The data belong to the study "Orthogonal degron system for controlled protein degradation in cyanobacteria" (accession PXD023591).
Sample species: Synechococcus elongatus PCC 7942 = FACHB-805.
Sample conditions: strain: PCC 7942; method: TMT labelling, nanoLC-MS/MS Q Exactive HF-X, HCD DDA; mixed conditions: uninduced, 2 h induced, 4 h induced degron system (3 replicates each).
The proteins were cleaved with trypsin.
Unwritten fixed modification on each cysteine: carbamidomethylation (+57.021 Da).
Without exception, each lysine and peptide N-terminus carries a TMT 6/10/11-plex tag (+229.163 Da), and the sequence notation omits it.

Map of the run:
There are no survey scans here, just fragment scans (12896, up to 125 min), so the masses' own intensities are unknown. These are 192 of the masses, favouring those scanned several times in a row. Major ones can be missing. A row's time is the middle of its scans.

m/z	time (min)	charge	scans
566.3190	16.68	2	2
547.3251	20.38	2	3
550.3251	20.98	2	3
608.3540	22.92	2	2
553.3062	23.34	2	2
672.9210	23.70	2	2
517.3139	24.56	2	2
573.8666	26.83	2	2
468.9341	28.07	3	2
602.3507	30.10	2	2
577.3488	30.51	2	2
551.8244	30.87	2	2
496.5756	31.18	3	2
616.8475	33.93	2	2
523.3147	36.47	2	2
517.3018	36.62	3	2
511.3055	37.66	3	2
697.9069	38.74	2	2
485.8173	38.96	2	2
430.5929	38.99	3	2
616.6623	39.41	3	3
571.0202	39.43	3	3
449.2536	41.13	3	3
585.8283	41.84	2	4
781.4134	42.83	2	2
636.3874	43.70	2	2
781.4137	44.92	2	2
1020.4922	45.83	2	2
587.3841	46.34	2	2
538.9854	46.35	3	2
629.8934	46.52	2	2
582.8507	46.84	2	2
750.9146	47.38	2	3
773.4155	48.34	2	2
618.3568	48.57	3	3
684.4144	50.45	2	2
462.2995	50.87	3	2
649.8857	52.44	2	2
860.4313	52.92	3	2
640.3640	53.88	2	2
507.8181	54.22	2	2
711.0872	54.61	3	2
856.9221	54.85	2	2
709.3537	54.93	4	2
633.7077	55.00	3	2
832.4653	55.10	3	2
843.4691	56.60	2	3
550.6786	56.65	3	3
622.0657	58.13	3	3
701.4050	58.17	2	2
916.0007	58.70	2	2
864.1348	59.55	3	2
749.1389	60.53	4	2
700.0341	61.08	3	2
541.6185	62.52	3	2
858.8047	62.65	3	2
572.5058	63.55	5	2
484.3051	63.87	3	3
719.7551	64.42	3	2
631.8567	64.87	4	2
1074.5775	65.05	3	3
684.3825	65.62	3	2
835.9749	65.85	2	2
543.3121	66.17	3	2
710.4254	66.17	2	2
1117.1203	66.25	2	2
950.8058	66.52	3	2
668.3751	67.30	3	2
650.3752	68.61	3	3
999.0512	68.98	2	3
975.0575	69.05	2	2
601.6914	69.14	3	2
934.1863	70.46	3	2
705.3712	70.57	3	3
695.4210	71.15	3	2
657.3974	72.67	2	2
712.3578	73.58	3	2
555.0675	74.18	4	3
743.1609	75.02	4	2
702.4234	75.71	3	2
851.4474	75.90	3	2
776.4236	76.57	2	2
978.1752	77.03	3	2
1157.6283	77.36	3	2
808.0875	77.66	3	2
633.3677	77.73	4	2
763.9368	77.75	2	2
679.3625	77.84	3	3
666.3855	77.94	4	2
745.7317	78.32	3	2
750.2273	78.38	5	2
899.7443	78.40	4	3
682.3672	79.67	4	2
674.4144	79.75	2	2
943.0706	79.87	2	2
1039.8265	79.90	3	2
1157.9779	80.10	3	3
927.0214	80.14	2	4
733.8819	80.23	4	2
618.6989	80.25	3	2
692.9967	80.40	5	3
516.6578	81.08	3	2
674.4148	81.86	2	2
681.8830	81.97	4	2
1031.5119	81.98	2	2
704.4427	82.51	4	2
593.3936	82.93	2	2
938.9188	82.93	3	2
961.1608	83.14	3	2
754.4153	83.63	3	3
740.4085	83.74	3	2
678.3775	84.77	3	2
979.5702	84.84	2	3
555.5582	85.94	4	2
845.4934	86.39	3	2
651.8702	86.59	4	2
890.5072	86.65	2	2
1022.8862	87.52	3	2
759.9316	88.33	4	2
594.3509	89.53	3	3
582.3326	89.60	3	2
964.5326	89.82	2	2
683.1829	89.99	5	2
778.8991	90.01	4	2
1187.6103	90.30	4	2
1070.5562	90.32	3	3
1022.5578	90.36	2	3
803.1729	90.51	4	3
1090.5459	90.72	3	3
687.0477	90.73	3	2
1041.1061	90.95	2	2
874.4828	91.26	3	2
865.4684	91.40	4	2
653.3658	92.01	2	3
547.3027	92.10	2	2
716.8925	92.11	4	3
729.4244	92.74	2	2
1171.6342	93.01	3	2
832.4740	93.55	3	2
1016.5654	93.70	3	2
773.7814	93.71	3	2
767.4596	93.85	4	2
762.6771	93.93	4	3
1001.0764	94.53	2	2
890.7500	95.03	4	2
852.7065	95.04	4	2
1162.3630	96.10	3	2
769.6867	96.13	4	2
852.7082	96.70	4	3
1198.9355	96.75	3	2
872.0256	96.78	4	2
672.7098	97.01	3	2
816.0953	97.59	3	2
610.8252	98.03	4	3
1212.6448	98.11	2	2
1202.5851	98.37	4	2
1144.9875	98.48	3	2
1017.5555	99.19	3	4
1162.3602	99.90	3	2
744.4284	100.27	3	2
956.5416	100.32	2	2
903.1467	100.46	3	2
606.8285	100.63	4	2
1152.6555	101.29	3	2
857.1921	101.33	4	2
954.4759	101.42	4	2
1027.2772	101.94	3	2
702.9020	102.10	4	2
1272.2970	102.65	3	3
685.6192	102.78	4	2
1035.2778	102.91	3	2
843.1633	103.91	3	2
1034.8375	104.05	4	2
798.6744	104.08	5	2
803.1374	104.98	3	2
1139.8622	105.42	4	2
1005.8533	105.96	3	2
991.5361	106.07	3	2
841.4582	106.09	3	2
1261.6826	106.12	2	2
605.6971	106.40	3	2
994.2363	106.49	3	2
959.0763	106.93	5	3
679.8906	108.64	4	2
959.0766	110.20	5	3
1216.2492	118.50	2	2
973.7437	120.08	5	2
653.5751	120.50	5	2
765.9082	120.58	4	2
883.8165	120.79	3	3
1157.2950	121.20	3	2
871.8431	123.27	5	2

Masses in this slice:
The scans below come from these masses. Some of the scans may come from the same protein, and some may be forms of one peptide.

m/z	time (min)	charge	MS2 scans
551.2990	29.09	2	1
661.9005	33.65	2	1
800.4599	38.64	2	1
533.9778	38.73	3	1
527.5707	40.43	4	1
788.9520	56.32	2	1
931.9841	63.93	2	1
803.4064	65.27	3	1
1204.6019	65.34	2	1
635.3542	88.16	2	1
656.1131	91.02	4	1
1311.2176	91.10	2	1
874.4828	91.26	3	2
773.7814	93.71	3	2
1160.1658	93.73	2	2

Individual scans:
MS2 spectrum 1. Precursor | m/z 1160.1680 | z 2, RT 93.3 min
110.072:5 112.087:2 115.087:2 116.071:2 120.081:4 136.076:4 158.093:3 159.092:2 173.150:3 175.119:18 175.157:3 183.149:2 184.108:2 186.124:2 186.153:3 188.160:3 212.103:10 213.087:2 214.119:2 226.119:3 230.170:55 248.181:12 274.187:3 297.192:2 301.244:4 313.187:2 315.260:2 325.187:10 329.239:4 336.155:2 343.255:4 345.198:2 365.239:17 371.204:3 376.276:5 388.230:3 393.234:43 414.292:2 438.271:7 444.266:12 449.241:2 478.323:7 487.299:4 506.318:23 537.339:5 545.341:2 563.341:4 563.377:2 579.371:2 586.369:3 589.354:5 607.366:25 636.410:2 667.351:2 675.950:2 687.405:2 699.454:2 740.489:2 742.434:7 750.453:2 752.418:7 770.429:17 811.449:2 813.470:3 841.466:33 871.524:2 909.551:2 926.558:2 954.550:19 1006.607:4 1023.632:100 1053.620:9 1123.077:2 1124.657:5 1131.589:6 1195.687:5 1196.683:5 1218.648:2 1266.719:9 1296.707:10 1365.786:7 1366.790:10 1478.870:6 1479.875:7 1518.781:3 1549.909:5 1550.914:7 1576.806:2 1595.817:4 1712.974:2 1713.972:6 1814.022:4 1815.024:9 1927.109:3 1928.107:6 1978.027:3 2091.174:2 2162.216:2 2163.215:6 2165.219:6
Fragment ions: y9+ at 1023.63 | intact tag at 230.17 | b1+ at 393.23 | b5+ at 841.47 | b3+ at 607.37 | b2+ at 506.32 | b6+ at 954.55 | y1+ at 175.12 | b4+ at 770.43 | a1+ at 365.24 | b10+ at 1296.71 | PNI internal at 325.19 | y13+ 13C at 1366.79 | PN internal at 212.10 | b15-H2O+ at 1815.02 | b7+ at 1053.62 | y12+ at 1266.72 | a2+ at 478.32 | y13+ at 1365.79 | b4-H2O+ at 752.42 | y15+ 13C at 1550.91 | y14+ 13C at 1479.88 | PNIL internal at 438.27 | a4+ at 742.43 | y18+ 13C at 1928.11 | y14+ at 1478.87 | b3-H2O+ at 589.35 | y15+ at 1549.91 | y11+ 13C at 1196.68 | y11+ at 1195.69 | PNILV internal at 537.34 | b8+ at 1124.66 | imm. Y at 136.08 | y9-NH3+ at 1006.61 | y4+ at 487.30 | y17+ at 1814.02 | y3-NH3+ at 371.20 | a5+ at 813.47 | y3+ at 388.23 | y5+ at 586.37 | y1-NH3+ at 158.09 | y18+ at 1927.11 | y2+ at 274.19 | y16+ at 1712.97 | y6+ at 699.45 | a3+ at 579.37 | a6+ at 926.56 | VN internal at 214.12 | y8-NH3+ at 909.55 | DP internal at 213.09 | PN-CO internal at 184.11 | VN-CO internal at 186.12 | imm. R-NH3 at 112.09 | VVN internal at 313.19 | TYA internal at 336.16 | PNILVV internal at 636.41 | ITYA internal at 449.24
Leading candidate: YITYAIVAGDPNILVVNVR [confident]
From: Phycobiliprotein ApcE (apcE, P28035)

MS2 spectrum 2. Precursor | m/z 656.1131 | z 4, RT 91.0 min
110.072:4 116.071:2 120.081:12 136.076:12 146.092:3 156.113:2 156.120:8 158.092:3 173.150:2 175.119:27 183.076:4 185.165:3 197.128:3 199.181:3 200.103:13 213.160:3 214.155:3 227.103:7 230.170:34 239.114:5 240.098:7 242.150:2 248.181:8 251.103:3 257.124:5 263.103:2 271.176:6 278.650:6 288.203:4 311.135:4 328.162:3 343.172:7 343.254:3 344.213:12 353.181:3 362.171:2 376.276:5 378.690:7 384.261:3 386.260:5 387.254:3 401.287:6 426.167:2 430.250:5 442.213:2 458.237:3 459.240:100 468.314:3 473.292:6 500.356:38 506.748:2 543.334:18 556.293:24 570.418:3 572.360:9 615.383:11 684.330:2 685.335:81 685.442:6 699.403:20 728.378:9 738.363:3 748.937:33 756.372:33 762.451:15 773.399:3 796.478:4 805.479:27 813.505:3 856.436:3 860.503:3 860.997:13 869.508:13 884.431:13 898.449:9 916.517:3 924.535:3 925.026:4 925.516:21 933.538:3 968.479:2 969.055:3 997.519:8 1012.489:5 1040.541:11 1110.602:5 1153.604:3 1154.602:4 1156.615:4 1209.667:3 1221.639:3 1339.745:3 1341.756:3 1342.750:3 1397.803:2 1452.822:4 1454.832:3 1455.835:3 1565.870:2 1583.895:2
Fragment ions: b2+ at 459.24 | b4+ at 685.34 | y4+ at 500.36 | intact tag at 230.17 | y10++ at 748.94 | b5+ at 756.37 | y11++ at 805.48 | y1+ at 175.12 | b3+ at 556.29 | y7+ at 925.52 | y9++ at 699.40 | y6+ at 762.45 | b6+ at 884.43 | y12++ at 869.51 | y12-NH3++ at 861.00 | AQ internal at 200.10 | imm. Y at 136.08 | b1+ at 344.21 | imm. F at 120.08 | y5+ at 615.38 | y8+ at 1040.54 | VKD internal at 572.36 | a5+ at 728.38 | PE internal at 227.10 | y3+ at 401.29 | y2-NH3+ at 271.18 | KD internal at 473.29 | LVKD internal at 685.44 | b7+ at 1012.49 | QQ internal at 257.12 | y13-NH3++ at 925.03 | y11-H2O++ at 796.48 | y2+ at 288.20 | LV-CO internal at 185.17 | a6+ at 856.44 | y14++ at 969.06 | QL-CO internal at 214.16 | b5-H2O+ at 738.36 | y3-NH3+ at 384.26 | AQQ internal at 328.16 | LV internal at 213.16 | y13++ at 933.54 | y12-H2O++ at 860.50 | LVK internal at 570.42 | y13-H2O++ at 924.54 | y1-NH3+ at 158.09 | FD internal at 263.10 | b2-NH3+ at 442.21 | DYF internal at 426.17 | FDV internal at 362.17 | y9+ at 1397.80 | QL internal at 242.15
Leading candidate: NDPEAQQLVKDYFDVLIR [confident]
From: Phycobiliprotein ApcE (apcE, P28035)

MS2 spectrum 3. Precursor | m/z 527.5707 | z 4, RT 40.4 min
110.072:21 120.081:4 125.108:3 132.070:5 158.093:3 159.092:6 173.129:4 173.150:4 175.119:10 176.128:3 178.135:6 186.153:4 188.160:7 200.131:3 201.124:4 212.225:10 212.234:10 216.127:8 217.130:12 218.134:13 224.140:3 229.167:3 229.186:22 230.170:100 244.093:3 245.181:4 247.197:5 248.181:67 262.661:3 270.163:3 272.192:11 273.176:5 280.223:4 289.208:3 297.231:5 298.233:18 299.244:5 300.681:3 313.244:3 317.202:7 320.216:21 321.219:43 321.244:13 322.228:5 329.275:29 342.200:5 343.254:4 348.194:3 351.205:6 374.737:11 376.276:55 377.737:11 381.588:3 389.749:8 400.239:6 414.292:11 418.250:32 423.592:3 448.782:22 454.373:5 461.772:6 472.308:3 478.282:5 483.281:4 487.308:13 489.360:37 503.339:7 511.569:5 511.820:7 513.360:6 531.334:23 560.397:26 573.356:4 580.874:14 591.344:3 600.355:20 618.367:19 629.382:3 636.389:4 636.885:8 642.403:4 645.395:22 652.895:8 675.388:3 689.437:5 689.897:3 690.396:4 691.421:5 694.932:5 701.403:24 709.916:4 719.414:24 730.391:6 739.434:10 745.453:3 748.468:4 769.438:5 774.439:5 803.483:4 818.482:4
Fragment ions: intact tag at 230.17 | y1+ at 376.28 | y2+ at 489.36 | b2+ at 418.25 | y3+ at 560.40 | b5+ at 719.41 | b5-H2O+ at 701.40 | b3+ at 531.33 | y7++ at 645.40 | b4-H2O+ at 600.36 | b4+ at 618.37 | y6++ at 580.87 | y3-NH3++ at 272.19 | y7-NH3++ at 636.89 | b8++ at 652.90 | b1+ at 317.20 | a3+ at 503.34 | b2-H2O+ at 400.24 | EKNE internal at 730.39 | y8++ at 694.93 | a5+ at 691.42 | b10++ at 774.44 | y4+ at 689.44 | y7-H2O++ at 636.39 | y5+ at 803.48 | b6+ at 818.48 | y2++ at 245.18 | b9++ at 709.92 | y9++ at 745.45 | a1+ at 289.21
Leading candidate: STLSTVEKNEAIK [confident]
From: Phycobiliprotein ApcE (apcE, P28035)

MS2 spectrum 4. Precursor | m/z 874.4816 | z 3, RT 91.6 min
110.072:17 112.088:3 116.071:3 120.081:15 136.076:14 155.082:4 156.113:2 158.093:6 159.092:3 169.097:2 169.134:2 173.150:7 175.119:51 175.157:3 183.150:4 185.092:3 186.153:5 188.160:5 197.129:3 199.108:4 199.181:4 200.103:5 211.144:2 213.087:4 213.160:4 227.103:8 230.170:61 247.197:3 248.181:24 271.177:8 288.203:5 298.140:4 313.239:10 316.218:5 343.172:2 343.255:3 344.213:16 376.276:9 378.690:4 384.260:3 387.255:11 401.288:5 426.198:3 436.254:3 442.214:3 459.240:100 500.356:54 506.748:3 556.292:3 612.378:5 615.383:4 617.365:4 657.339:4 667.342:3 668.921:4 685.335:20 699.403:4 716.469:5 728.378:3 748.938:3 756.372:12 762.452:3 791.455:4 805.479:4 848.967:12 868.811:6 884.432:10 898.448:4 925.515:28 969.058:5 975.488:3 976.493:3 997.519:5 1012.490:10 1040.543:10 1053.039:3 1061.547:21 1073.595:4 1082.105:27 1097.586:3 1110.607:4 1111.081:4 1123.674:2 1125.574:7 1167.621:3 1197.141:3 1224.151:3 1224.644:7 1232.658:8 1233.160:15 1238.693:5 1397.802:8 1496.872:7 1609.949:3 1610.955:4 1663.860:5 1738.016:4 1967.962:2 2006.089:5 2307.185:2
The same neutral mass as scan 2, in a different charge state. Shared peaks include scan 2's y6+, y7+, y8+, y9+, y9++, y10++, y11++ and y14++.
Fragment ions: b2+ at 459.24 | intact tag at 230.17 | y4+ at 500.36 | y1+ at 175.12 | y7+ at 925.52 | y16++ at 1082.11 | b14++ at 1061.55 | b4+ at 685.34 | b1+ at 344.21 | imm. F at 120.08 | imm. Y at 136.08 | b11++ at 848.97 | b5+ at 756.37 | b6+ at 884.43 | b7+ at 1012.49 | y8+ at 1040.54 | y2-NH3+ at 271.18 | PE internal at 227.10 | y9+ at 1397.80 | b9+ at 1224.64 | y10+ at 1496.87 | b8+ at 1125.57 | y1-NH3+ at 158.09 | parent-NH3+++ at 868.81 | y2+ at 288.20 | a1+ at 316.22 | y14++ at 969.06 | y3+ at 401.29 | AQ internal at 200.10 | b10++ at 791.46 | b15++ at 1111.08 | PE-CO internal at 199.11 | y12+ at 1738.02 | PEA internal at 298.14 | a4+ at 657.34 | y9++ at 699.40 | y11+ 13C at 1610.96 | y16-NH3++ at 1073.60 | y5+ at 615.38 | DP internal at 213.09 | LV internal at 213.16 | y11++ at 805.48 | y10++ at 748.94 | PEAQ internal at 426.20 | a5+ at 728.38 | y6+ at 762.45 | PEAQQL internal at 667.34 | y11+ at 1609.95 | y3-NH3+ at 384.26 | b3+ at 556.29 | b16++ at 1167.62 | b14-NH3++ at 1053.04 | imm. R-NH3 at 112.09 | b2-NH3+ at 442.21 | DP-CO internal at 185.09 | a8+ at 1097.59
Leading candidate: NDPEAQQLVKDYFDVLIR [confident]
From: Phycobiliprotein ApcE (apcE, P28035)

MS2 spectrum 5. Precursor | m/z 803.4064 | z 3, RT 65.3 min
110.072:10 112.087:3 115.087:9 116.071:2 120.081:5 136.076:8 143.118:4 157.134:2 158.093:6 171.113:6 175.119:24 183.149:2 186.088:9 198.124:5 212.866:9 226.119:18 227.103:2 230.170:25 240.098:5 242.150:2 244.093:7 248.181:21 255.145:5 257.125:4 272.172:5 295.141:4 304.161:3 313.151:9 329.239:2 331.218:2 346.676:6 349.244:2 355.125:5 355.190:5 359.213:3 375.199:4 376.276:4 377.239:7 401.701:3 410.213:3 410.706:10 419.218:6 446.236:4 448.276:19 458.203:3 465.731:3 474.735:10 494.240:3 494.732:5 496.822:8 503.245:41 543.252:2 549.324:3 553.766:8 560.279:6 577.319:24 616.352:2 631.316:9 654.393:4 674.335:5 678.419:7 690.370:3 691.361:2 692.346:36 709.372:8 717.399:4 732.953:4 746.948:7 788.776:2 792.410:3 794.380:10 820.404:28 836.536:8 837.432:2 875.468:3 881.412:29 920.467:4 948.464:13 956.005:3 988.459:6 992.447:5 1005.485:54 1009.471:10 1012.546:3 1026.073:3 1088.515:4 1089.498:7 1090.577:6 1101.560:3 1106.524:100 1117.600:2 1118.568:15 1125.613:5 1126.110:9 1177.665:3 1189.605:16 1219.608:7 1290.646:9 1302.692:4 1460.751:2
Fragment ions: y10+ at 1106.52 | b7+ at 1005.49 | b4+ at 692.35 | y8+ at 881.41 | b5+ at 820.40 | intact tag at 230.17 | b3+ at 577.32 | y1+ at 175.12 | b2+ at 448.28 | PQ internal at 226.12 | b9+ at 1189.61 | b8+ at 1118.57 | b6+ at 948.46 | y7+ at 794.38 | y9+ at 1009.47 | QG internal at 186.09 | y6+ at 631.32 | y12+ at 1290.65 | PQS internal at 313.15 | y10++ at 553.77 | imm. Y at 136.08 | y11+ at 1219.61 | DQ internal at 244.09 | y10-NH3+ at 1089.50 | b1+ at 377.24 | a8+ at 1090.58 | y1-NH3+ at 158.09 | GL internal at 171.11 | y5+ at 560.28 | b7-NH3+ at 988.46 | b4-H2O+ at 674.34 | y9-NH3+ at 992.45 | PQ-CO internal at 198.12 | imm. F at 120.08 | y4+ at 446.24 | GL-CO internal at 143.12 | a6+ at 920.47 | b10+ at 1302.69 | y3+ at 375.20 | PQS-H2O internal at 295.14 | y10-H2O+ at 1088.52 | QQ internal at 257.13 | a5+ at 792.41 | a3+ at 549.32 | imm. R-NH3 at 112.09 | y2+ at 304.16 | GLA internal at 242.15 | y5-NH3+ at 543.25 | y14+ at 1460.75 | a1+ at 349.24
Leading candidate: FAEDQQGLALPQSYANAAER [confident]
From: Phycobiliprotein ApcE (apcE, P28035)

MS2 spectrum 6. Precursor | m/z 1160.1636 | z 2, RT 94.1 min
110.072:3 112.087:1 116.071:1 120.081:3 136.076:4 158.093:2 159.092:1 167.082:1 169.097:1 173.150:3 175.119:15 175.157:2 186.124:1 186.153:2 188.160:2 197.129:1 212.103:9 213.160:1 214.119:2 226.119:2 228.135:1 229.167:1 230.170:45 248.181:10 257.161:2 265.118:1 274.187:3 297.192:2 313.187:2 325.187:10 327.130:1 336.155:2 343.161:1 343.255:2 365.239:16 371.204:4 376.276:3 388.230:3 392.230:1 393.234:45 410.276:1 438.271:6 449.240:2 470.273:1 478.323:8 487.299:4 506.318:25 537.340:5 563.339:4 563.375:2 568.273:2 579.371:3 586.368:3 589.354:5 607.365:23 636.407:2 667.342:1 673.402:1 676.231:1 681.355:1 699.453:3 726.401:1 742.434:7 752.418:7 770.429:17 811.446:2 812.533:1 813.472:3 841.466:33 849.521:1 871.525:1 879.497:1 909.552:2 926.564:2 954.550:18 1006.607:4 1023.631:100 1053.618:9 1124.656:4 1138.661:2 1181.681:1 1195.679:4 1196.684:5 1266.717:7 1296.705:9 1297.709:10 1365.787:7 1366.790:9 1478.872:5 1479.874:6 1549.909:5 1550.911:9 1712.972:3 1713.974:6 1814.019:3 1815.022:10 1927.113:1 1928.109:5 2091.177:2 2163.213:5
The same precursor as scan 1. Shared peaks include scan 1's y11+, y12+, y13+, y14+, y15+, y16+, y17+ and y18+.
Fragment ions: y9+ at 1023.63 | b1+ at 393.23 | intact tag at 230.17 | b5+ at 841.47 | b2+ at 506.32 | b3+ at 607.37 | b6+ at 954.55 | b4+ at 770.43 | a1+ at 365.24 | y1+ at 175.12 | PNI internal at 325.19 | b10+ 13C at 1297.71 | b15-H2O+ at 1815.02 | y13+ 13C at 1366.79 | PN internal at 212.10 | b7+ at 1053.62 | b10+ at 1296.71 | y15+ 13C at 1550.91 | a2+ at 478.32 | y12+ at 1266.72 | a4+ at 742.43 | y13+ at 1365.79 | b4-H2O+ at 752.42 | PNIL internal at 438.27 | y14+ 13C at 1479.87 | PNILV internal at 537.34 | b3-H2O+ at 589.35 | y11+ 13C at 1196.68 | y15+ at 1549.91 | y14+ at 1478.87 | imm. Y at 136.08 | b8+ at 1124.66 | y11+ at 1195.68 | y3-NH3+ at 371.20 | y4+ at 487.30 | y9-NH3+ at 1006.61 | y17+ at 1814.02 | y6+ at 699.45 | y16+ at 1712.97 | y3+ at 388.23 | a5+ at 813.47 | y2+ at 274.19 | y5+ at 586.37 | a3+ at 579.37 | VN internal at 214.12 | y1-NH3+ at 158.09 | PNILVV internal at 636.41 | y8-NH3+ at 909.55 | y2-NH3+ at 257.16 | VVN internal at 313.19 | ITYA internal at 449.24 | TYA internal at 336.16 | y10+ at 1138.66 | y18+ at 1927.11 | VAGD internal at 343.16 | y7+ at 812.53 | TY internal at 265.12 | DPN internal at 327.13 | VN-CO internal at 186.12 | b9+ at 1181.68 | imm. R-NH3 at 112.09 | y4-NH3+ at 470.27 | NI internal at 228.14 | IV internal at 213.16
Leading candidate: YITYAIVAGDPNILVVNVR [confident]
From: Phycobiliprotein ApcE (apcE, P28035)

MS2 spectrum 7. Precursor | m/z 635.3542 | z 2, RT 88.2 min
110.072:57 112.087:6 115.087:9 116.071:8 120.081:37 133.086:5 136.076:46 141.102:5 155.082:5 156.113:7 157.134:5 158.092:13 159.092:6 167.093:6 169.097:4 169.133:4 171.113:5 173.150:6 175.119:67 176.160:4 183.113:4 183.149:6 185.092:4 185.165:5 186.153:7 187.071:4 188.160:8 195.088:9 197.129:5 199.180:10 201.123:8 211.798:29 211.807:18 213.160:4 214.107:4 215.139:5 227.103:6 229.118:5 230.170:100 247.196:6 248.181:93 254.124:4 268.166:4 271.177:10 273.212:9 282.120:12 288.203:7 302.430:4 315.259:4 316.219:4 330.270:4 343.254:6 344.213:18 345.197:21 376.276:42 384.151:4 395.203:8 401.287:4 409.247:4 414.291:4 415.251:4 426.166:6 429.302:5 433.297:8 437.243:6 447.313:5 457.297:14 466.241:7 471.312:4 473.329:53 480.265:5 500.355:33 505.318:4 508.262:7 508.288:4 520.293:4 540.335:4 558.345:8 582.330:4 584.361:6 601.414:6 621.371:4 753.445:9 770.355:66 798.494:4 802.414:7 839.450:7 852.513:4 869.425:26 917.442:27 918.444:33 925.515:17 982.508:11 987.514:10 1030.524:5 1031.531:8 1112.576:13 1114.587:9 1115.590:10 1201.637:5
Relative to scan 4, this peptide measures about 1351.73 Da lighter. Recurring here: that scan's y1+, y2+, y3+, y4+ and y7+.
Fragment ions: intact tag at 230.17 | y1+ at 175.12 | b4+ at 770.36 | imm. Y at 136.08 | imm. F at 120.08 | y4+ at 500.36 | b5+ at 869.43 | b1+ at 345.20 | y7+ at 925.52 | y1-NH3+ at 158.09 | b6+ at 982.51 | y2-NH3+ at 271.18 | b2+ at 508.26 | y2+ at 288.20 | imm. R-NH3 at 112.09 | YFD internal at 426.17 | a2+ at 480.27 | y3+ at 401.29
Leading candidate: DYFDVLIR [confident]
From: Phycobiliprotein ApcE (apcE, P28035)
Apparently also in the isolation window: NLTEDDLVAISGHILLQPK/4 at m/z 634.37, with y1+ at 376.28 | b2+ at 457.30 | y2+ at 473.33 | b3+ at 558.35 | b5+ at 802.41 | b6+ at 917.44 | b7+ at 1030.52

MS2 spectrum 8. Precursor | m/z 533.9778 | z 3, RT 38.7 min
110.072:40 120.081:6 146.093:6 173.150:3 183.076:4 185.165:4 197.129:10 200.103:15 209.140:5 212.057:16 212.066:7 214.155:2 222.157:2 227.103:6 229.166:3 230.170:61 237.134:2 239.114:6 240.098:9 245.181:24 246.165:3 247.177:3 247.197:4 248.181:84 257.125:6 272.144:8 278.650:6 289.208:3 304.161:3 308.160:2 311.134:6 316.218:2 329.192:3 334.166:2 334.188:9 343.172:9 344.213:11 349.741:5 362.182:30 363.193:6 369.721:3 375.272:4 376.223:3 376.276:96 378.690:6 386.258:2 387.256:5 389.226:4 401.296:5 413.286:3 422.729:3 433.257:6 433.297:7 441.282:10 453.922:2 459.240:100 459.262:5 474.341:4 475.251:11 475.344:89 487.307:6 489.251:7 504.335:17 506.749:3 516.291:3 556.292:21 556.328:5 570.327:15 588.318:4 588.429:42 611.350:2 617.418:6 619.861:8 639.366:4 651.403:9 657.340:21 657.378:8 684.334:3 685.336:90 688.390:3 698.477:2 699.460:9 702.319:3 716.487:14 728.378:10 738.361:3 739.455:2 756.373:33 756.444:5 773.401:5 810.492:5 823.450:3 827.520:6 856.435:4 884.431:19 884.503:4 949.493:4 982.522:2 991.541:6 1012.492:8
Against scan 4, this peptide measures about 1021.51 Da lighter. The peaks in common include scan 4's b1+, b2+, b3+, b4+, b5+, b6+ and b7+. Moved by the same mass: that scan's y11+ to 588.43 (y3+ here).
Fragment ions: b2+ at 459.24 | y1+ at 376.28 | b4+ at 685.34 | y2+ at 475.34 | intact tag at 230.17 | y3+ at 588.43 | b5+ at 756.37 | a4+ at 657.34 | b3+ at 556.29 | b6+ at 884.43 | AQ internal at 200.10 | y4+ at 716.49 | b1+ at 344.21 | a5+ at 728.38 | y4-NH3+ at 699.46 | b7+ at 1012.49 | y5-NH3+ at 827.52 | PE internal at 227.10 | QQ internal at 257.13 | a6+ at 856.44 | b5-H2O+ at 738.36 | y4-H2O+ at 698.48 | a1+ at 316.22
Leading candidate: NDPEAQQLVK [confident]
From: Phycobiliprotein ApcE (apcE, P28035)

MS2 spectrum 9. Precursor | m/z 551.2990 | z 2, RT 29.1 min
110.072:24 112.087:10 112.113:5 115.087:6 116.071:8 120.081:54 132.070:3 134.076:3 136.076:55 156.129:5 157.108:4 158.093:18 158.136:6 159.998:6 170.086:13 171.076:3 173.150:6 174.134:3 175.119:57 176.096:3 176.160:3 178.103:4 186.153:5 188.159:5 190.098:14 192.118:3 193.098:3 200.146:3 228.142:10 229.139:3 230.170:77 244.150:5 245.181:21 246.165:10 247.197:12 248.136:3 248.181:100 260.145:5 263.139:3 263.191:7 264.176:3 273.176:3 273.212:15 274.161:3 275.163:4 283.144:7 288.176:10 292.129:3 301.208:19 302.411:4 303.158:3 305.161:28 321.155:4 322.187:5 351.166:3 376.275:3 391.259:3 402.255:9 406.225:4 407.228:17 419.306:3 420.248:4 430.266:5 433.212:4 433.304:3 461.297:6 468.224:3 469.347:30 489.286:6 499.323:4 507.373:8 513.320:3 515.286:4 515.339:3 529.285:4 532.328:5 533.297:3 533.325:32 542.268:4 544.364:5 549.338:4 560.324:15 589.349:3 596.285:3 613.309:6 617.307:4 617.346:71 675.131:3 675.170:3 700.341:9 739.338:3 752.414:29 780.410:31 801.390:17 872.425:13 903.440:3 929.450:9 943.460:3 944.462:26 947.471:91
Fragment ions: intact tag at 230.17 | b5+ at 617.35 | y1+ at 175.12 | imm. Y at 136.08 | imm. F at 120.08 | b6+ at 780.41 | a6+ at 752.41 | y2-NH3+ at 305.16 | b1+ at 301.21 | y1-NH3+ at 158.09 | y7+ at 801.39 | b4+ at 560.32 | a1+ at 273.21 | imm. R-NH3 at 112.09 | b2+ at 402.26 | y6+ at 700.34 | a3+ at 461.30 | b3+ at 489.29 | y5+ at 613.31 | y2+ at 322.19 | a4+ at 532.33 | y1-H2O+ at 157.11 | y4+ at 542.27 | a5+ at 589.35 | y5-NH3+ at 596.29 | AGY internal at 292.13 | y3-NH3+ at 468.22
Leading candidate: ATSAGYFR [confident]
From: Phycobiliprotein ApcE (apcE, P28035)

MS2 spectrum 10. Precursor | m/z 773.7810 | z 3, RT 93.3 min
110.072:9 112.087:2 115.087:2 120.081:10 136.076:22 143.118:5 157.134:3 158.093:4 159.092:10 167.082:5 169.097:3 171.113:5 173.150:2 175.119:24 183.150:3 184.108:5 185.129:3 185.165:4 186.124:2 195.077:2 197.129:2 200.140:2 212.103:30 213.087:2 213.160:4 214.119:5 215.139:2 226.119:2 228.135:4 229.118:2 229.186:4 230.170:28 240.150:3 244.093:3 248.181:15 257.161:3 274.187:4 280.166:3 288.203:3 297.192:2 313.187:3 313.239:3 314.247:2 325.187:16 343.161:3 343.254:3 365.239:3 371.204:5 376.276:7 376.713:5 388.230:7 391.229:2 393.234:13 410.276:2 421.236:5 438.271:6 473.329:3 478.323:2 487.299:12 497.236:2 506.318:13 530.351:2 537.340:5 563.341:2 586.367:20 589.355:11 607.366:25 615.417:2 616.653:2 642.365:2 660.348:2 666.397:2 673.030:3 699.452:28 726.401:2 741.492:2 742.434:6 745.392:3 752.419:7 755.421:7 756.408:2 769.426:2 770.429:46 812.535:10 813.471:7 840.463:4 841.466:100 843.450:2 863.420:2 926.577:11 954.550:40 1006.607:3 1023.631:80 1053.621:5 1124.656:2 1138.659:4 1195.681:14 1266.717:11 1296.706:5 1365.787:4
Same neutral mass as scan 1, in a different charge state and at about the same time. Shared peaks include scan 1's y3+, y4+, y5+, y6+, y9+, y11+, y12+ and y13+.
Fragment ions: b5+ at 841.47 | y9+ at 1023.63 | b4+ at 770.43 | b6+ at 954.55 | PN internal at 212.10 | y6+ at 699.45 | intact tag at 230.17 | b3+ at 607.37 | y1+ at 175.12 | imm. Y at 136.08 | y5+ at 586.37 | PNI internal at 325.19 | y11+ at 1195.68 | b2+ at 506.32 | b1+ at 393.23 | y4+ at 487.30 | y12+ at 1266.72 | y8+ at 926.58 | b3-H2O+ at 589.36 | y7+ at 812.54 | b4-H2O+ at 752.42 | a5+ at 813.47 | y3+ at 388.23 | PNIL internal at 438.27 | a4+ at 742.43 | VA internal at 171.11 | b7+ at 1053.62 | PNILV internal at 537.34 | y3-NH3+ at 371.20 | VA-CO internal at 143.12 | b10+ at 1296.71 | VN internal at 214.12 | PN-CO internal at 184.11 | IV-CO internal at 185.17 | y1-NH3+ at 158.09 | y2+ at 274.19 | y13+ at 1365.79 | IV internal at 213.16 | y10+ at 1138.66 | NI internal at 228.14 | y9-NH3+ at 1006.61 | a1+ at 365.24 | AI-CO internal at 157.13 | VAGD internal at 343.16 | VVN internal at 313.19 | y2-NH3+ at 257.16 | AI internal at 185.13 | AGD internal at 244.09 | b8+ at 1124.66 | imm. R-NH3 at 112.09 | DP internal at 213.09 | a2+ at 478.32 | IT internal at 215.14 | VN-CO internal at 186.12 | IT-H2O internal at 197.13 | NI-CO internal at 200.14
Leading candidate: YITYAIVAGDPNILVVNVR [confident]
From: Phycobiliprotein ApcE (apcE, P28035)

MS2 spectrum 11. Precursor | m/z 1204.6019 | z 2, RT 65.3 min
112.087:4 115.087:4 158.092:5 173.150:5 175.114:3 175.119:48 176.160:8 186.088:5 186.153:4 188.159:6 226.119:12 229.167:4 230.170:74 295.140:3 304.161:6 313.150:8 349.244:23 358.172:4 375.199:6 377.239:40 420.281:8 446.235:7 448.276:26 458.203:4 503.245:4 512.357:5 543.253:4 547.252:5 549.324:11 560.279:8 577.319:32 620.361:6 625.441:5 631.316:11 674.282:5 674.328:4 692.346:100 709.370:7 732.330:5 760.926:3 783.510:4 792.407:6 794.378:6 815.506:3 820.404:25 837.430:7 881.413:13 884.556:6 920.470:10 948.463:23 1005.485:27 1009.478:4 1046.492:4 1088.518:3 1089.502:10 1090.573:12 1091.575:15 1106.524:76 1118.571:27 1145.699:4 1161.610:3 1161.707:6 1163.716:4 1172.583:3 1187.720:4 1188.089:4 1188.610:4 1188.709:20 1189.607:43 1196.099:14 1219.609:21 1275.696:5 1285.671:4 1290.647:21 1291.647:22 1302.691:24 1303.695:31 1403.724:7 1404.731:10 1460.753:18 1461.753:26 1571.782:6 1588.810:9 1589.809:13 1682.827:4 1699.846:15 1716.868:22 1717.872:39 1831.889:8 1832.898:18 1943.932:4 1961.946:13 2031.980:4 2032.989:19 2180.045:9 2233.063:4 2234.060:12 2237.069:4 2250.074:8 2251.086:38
Same neutral mass as scan 5, at another charge and at about the same time. Shared peaks include that scan's y6+, y7+, y8+, y9+, y10+, y11+, y12+ and y14+.
Fragment ions: b4+ at 692.35 | y10+ at 1106.52 | intact tag at 230.17 | y1+ at 175.12 | b9+ at 1189.61 | b1+ at 377.24 | y16+ 13C at 1717.87 | b3+ at 577.32 | b10+ 13C at 1303.70 | b8+ at 1118.57 | b7+ at 1005.49 | y14+ 13C at 1461.75 | b2+ at 448.28 | b5+ at 820.40 | b10+ at 1302.69 | b6+ at 948.46 | a1+ at 349.24 | y16+ at 1716.87 | y12+ 13C at 1291.65 | y12+ at 1290.65 | y11+ at 1219.61 | y17+ 13C at 1832.90 | y14+ at 1460.75 | a8+ 13C at 1091.58 | y16-NH3+ at 1699.85 | parent-NH3++ at 1196.10 | y8+ at 881.41 | y15+ 13C at 1589.81 | PQ internal at 226.12 | a8+ at 1090.57 | y6+ at 631.32 | a3+ at 549.32 | a6+ at 920.47 | y10-NH3+ at 1089.50 | y13+ 13C at 1404.73 | y15+ at 1588.81 | y17+ at 1831.89 | a2+ at 420.28 | y5+ at 560.28 | PQS internal at 313.15 | y13+ at 1403.72 | y4+ at 446.24 | y15-NH3+ at 1571.78 | y2+ at 304.16 | y7+ at 794.38 | a5+ at 792.41 | y3+ at 375.20 | y1-NH3+ at 158.09 | PQSYA internal at 547.25 | QG internal at 186.09 | y19+ at 2031.98 | y9+ at 1009.48 | b10-NH3+ at 1285.67 | b4-H2O+ at 674.33 | imm. R-NH3 at 112.09 | y3-NH3+ at 358.17 | y5-NH3+ at 543.25 | PQS-H2O internal at 295.14 | b9-NH3+ at 1172.58 | a9+ at 1161.61 | y10-H2O+ at 1088.52
Leading candidate: FAEDQQGLALPQSYANAAER [confident]
From: Phycobiliprotein ApcE (apcE, P28035)

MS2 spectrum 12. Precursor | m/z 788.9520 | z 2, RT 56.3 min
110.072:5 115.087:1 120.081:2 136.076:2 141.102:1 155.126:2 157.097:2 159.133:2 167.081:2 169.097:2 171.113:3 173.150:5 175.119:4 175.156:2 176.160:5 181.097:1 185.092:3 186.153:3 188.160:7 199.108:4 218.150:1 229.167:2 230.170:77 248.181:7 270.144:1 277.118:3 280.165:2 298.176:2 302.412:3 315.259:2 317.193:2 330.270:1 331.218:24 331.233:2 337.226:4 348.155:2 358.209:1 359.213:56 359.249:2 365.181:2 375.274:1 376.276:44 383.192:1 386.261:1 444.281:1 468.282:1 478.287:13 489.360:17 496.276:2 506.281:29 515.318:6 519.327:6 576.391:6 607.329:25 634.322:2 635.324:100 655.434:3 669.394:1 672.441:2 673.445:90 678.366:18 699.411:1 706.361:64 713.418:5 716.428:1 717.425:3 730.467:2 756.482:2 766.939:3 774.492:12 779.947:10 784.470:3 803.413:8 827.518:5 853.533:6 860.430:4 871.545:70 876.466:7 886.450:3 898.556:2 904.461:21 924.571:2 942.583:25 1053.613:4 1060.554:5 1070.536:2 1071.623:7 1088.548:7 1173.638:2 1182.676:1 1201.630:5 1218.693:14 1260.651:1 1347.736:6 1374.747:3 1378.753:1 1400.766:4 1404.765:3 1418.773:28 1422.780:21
Fragment ions: b3+ at 635.32 | y4+ at 673.45 | intact tag at 230.17 | y6+ at 871.55 | b4+ at 706.36 | b1+ at 359.21 | y1+ at 376.28 | b2+ at 506.28 | y7+ at 942.58 | a3+ at 607.33 | a1+ at 331.22 | b6+ at 904.46 | a4+ at 678.37 | y2+ at 489.36 | y9+ at 1218.69 | a2+ at 478.29 | y5+ at 774.49 | parent-H2O++ at 779.95 | b5+ at 803.41 | b8+ at 1088.55 | a6+ at 876.47 | y8+ at 1071.62 | y3+ at 576.39 | y6-H2O+ at 853.53 | b9+ at 1201.63 | a8+ at 1060.55 | PT internal at 199.11 | y8-H2O+ at 1053.61 | y4-H2O+ at 655.43 | b6-H2O+ at 886.45 | FE internal at 277.12 | PT-CO internal at 171.11 | PS internal at 185.09 | PSL-H2O internal at 280.17 | b8-H2O+ at 1070.54 | y1-NH3+ at 359.25 | a9+ at 1173.64 | AP internal at 169.10 | imm. F at 120.08 | FEA internal at 348.16 | y7-H2O+ at 924.57 | PS-CO internal at 157.10 | PSL internal at 298.18 | PS-H2O internal at 167.08 | PTPSL internal at 496.28 | y5-H2O+ at 756.48 | PT-H2O internal at 181.10 | AP-CO internal at 141.10 | PTPS internal at 383.19 | APT internal at 270.14
Leading candidate: EFEAPTPSLK [confident]
From: Phycobiliprotein ApcE (apcE, P28035)

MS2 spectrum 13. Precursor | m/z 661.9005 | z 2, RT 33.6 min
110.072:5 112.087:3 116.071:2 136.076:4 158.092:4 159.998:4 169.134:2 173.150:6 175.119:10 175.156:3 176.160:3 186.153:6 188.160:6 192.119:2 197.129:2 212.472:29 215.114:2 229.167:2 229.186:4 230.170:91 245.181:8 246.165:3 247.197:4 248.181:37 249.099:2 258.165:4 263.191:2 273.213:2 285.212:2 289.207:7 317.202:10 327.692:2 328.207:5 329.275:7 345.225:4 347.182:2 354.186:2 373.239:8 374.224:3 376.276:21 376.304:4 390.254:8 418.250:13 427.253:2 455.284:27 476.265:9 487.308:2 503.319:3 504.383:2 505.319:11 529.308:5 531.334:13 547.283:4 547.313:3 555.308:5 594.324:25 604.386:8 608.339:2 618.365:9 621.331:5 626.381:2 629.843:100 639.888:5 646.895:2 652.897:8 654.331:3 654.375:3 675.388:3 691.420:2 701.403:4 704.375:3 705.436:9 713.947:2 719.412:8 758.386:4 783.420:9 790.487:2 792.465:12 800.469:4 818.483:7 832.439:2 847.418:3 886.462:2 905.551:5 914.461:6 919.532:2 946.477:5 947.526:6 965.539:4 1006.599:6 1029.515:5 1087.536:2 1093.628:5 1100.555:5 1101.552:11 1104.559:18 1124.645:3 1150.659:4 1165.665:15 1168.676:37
Against scan 3, the neutral mass is about 784.47 Da lighter. Shared peaks include scan 3's b1+, b2+, b3+, b4+, b5+, b6+ and y1+.
Fragment ions: intact tag at 230.17 | y1+ at 376.28 | b2+ at 418.25 | b3+ at 531.33 | y5+ at 792.47 | y2+ at 505.32 | b1+ at 317.20 | b4+ at 618.37 | y4+ at 705.44 | parent-H2O++ at 652.90 | b5+ at 719.41 | y3+ at 604.39 | a2+ at 390.25 | b6+ at 818.48 | a1+ at 289.21 | b7+ at 947.53 | y7+ at 1006.60 | y6+ at 905.55 | b6-H2O+ at 800.47 | b5-H2O+ at 701.40 | a6+ at 790.49 | y2-H2O+ at 487.31 | a7+ at 919.53 | a5+ at 691.42
Leading candidate: STLSTVEK [confident]
From: Phycobiliprotein ApcE (apcE, P28035)

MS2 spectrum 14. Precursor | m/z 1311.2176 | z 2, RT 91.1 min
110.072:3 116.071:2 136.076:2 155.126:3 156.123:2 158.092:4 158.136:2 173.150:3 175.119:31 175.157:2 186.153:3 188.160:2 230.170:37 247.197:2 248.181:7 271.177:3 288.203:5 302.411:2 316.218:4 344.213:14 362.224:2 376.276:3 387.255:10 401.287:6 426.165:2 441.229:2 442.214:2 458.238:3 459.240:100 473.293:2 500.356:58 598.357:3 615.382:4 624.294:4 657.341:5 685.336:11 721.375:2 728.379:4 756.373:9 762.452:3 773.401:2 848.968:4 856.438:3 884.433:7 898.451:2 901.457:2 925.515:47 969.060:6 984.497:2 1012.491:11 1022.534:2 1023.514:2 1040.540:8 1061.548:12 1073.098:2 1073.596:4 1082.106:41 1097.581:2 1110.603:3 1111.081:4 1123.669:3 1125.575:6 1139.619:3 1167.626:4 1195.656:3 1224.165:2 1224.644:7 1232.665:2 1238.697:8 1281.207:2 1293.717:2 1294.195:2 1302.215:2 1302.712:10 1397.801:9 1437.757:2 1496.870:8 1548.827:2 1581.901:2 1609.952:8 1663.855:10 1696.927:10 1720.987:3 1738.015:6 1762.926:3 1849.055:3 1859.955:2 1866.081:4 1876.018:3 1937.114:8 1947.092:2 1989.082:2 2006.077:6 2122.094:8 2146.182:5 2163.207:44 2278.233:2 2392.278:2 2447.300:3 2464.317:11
Same neutral mass as scan 4, at another charge. The peaks in common include scan 4's y7+, y8+, y9+, y10+, y11+, y12+, y14++ and y16++.
Fragment ions: b2+ at 459.24 | y4+ at 500.36 | y7+ at 925.52 | y16+ at 2163.21 | y16++ at 1082.11 | intact tag at 230.17 | y1+ at 175.12 | b1+ at 344.21 | b14++ at 1061.55 | b7+ at 1012.49 | b4+ at 685.34 | b11+ at 1696.93 | parent-NH3++ at 1302.71 | y9+ at 1397.80 | b5+ at 756.37 | y8+ at 1040.54 | y11+ at 1609.95 | y14+ at 1937.11 | b14+ at 2122.09 | y10+ at 1496.87 | b6+ at 884.43 | b9+ at 1224.64 | b8+ at 1125.58 | y12+ at 1738.02 | y14++ at 969.06 | y3+ at 401.29 | y16-NH3+ at 2146.18 | a4+ at 657.34 | y2+ at 288.20 | y13+ at 1866.08 | a1+ at 316.22 | b11++ at 848.97 | y16-NH3++ at 1073.60 | y5+ at 615.38 | a5+ at 728.38 | b16++ at 1167.63 | b15++ at 1111.08 | y1-NH3+ at 158.09 | a6+ at 856.44 | y17++ at 1139.62 | y13-NH3+ at 1849.06 | y12-NH3+ at 1720.99 | y6+ at 762.45 | y5-NH3+ at 598.36 | y2-NH3+ at 271.18 | y16-H2O++ at 1073.10 | b2-NH3+ at 442.21 | a7+ at 984.50 | b10+ at 1581.90 | a8+ at 1097.58 | imm. Y at 136.08 | y8-NH3+ at 1023.51 | y17+ at 2278.23 | DYF internal at 426.17 | b2-H2O+ at 441.23 | y8-H2O+ at 1022.53 | b17++ at 1224.17 | parent-H2O++ at 1302.22 | KD internal at 473.29
Leading candidate: NDPEAQQLVKDYFDVLIR [confident]
From: Phycobiliprotein ApcE (apcE, P28035)

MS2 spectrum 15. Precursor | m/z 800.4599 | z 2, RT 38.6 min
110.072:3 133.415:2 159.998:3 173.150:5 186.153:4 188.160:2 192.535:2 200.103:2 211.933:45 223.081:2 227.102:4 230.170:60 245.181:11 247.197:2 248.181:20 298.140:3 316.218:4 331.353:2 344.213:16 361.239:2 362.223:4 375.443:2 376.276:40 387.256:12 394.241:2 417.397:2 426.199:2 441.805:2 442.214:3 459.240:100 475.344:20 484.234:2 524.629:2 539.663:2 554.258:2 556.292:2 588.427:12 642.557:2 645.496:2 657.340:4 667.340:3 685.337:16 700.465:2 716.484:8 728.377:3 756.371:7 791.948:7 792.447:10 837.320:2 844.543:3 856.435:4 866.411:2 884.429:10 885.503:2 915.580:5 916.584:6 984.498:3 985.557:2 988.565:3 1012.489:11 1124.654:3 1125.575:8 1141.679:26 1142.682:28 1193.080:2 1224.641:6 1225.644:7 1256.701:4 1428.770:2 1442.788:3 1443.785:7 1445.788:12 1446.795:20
Same neutral mass as scan 8, in a different charge state and at about the same time. Shared peaks include that scan's b4+, b5+, b6+, b7+, y1+, y2+, y3+ and y4+.
Fragment ions: b2+ at 459.24 | intact tag at 230.17 | y1+ at 376.28 | y8+ 13C at 1142.68 | y8+ at 1141.68 | y2+ at 475.34 | b4+ at 685.34 | b1+ at 344.21 | y3+ at 588.43 | b7+ at 1012.49 | parent-NH3++ 13C at 792.45 | b6+ at 884.43 | b8+ at 1125.58 | y4+ at 716.48 | parent-NH3++ at 791.95 | b5+ at 756.37 | b9+ 13C at 1225.64 | b9+ at 1224.64 | y6+ at 915.58 | a4+ at 657.34 | PE internal at 227.10 | a1+ at 316.22 | y9+ at 1256.70 | a6+ at 856.44 | y8-NH3+ at 1124.65 | b2-NH3+ at 442.21 | PEA internal at 298.14 | a5+ at 728.38 | PEAQQL internal at 667.34 | a7+ at 984.50 | y5+ at 844.54 | PEAQ internal at 426.20 | AQ internal at 200.10 | b3+ at 556.29 | PEAQQ internal at 554.26
Leading candidate: NDPEAQQLVK [confident]
From: Phycobiliprotein ApcE (apcE, P28035)

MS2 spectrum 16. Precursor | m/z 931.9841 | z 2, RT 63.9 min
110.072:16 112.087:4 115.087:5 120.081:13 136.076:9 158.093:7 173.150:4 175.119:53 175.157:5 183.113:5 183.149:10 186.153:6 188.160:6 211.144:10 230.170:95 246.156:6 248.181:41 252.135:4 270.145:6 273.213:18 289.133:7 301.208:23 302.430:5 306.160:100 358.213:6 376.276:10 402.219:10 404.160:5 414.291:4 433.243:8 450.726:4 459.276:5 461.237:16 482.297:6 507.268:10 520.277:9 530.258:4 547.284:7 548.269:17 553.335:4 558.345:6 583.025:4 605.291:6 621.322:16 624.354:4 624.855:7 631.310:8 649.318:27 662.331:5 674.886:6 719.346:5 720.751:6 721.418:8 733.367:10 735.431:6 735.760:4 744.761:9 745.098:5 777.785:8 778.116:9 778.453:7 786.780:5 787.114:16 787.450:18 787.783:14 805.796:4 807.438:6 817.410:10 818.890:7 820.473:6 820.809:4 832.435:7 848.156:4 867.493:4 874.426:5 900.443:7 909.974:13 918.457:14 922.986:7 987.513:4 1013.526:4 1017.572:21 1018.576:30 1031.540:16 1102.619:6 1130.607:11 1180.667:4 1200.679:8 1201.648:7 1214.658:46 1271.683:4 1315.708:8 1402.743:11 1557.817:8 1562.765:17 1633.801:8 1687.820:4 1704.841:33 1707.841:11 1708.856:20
Fragment ions: y2+ at 306.16 | intact tag at 230.17 | y1+ at 175.12 | y11+ at 1214.66 | b4+ at 649.32 | b1+ at 301.21 | a1+ at 273.21 | b3+ at 548.27 | y14+ at 1562.77 | b8+ at 1031.54 | a4+ at 621.32 | b2+ at 461.24 | b7+ at 918.46 | y13+ at 1402.74 | b9+ at 1130.61 | b6+ at 817.41 | y6+ at 733.37 | a3+ at 520.28 | b4-H2O+ at 631.31 | a2+ at 433.24 | y12+ at 1315.71 | b13+ at 1557.82 | y1-NH3+ at 158.09 | b7-H2O+ at 900.44 | b10+ at 1201.65 | parent-H2O++ at 922.99 | y2-NH3+ at 289.13 | y7+ at 832.44 | a9+ at 1102.62 | PATLV internal at 482.30 | TPA internal at 270.15 | y3-NH3+ at 404.16 | y5+ at 662.33 | PATLVA internal at 553.34 | TPA-H2O internal at 252.14 | b3-H2O+ at 530.26 | imm. R-NH3 at 112.09 | b8-H2O+ at 1013.53
Leading candidate: ACSTPATLVALQDMR [confident]
From: Phycobiliprotein ApcE (apcE, P28035)

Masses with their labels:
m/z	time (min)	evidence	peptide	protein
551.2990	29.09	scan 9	ATSAGYFR	apcE
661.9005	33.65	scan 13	STLSTVEK	apcE
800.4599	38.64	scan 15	NDPEAQQLVK	apcE
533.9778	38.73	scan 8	NDPEAQQLVK	apcE
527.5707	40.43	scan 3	STLSTVEKNEAIK	apcE
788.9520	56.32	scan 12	EFEAPTPSLK	apcE
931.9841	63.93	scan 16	ACSTPATLVALQDMR	apcE
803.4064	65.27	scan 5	FAEDQQGLALPQSYANAAER	apcE
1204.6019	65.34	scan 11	FAEDQQGLALPQSYANAAER	apcE
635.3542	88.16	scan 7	DYFDVLIR	apcE
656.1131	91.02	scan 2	NDPEAQQLVKDYFDVLIR	apcE
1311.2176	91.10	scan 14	NDPEAQQLVKDYFDVLIR	apcE
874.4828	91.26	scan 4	NDPEAQQLVKDYFDVLIR	apcE
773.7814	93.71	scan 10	YITYAIVAGDPNILVVNVR	apcE
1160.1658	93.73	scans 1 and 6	YITYAIVAGDPNILVVNVR	apcE

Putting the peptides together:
- Scans 1, 2, 3, 4, 5, 6, 7, 8, 9, 10, 11, 12, 13, 14, 15 and 16: 10 peptides of Phycobiliprotein ApcE (apcE, P28035). These scans cover residues 168-186, 195-245, 250-269 and 277-289 of its 705 residues.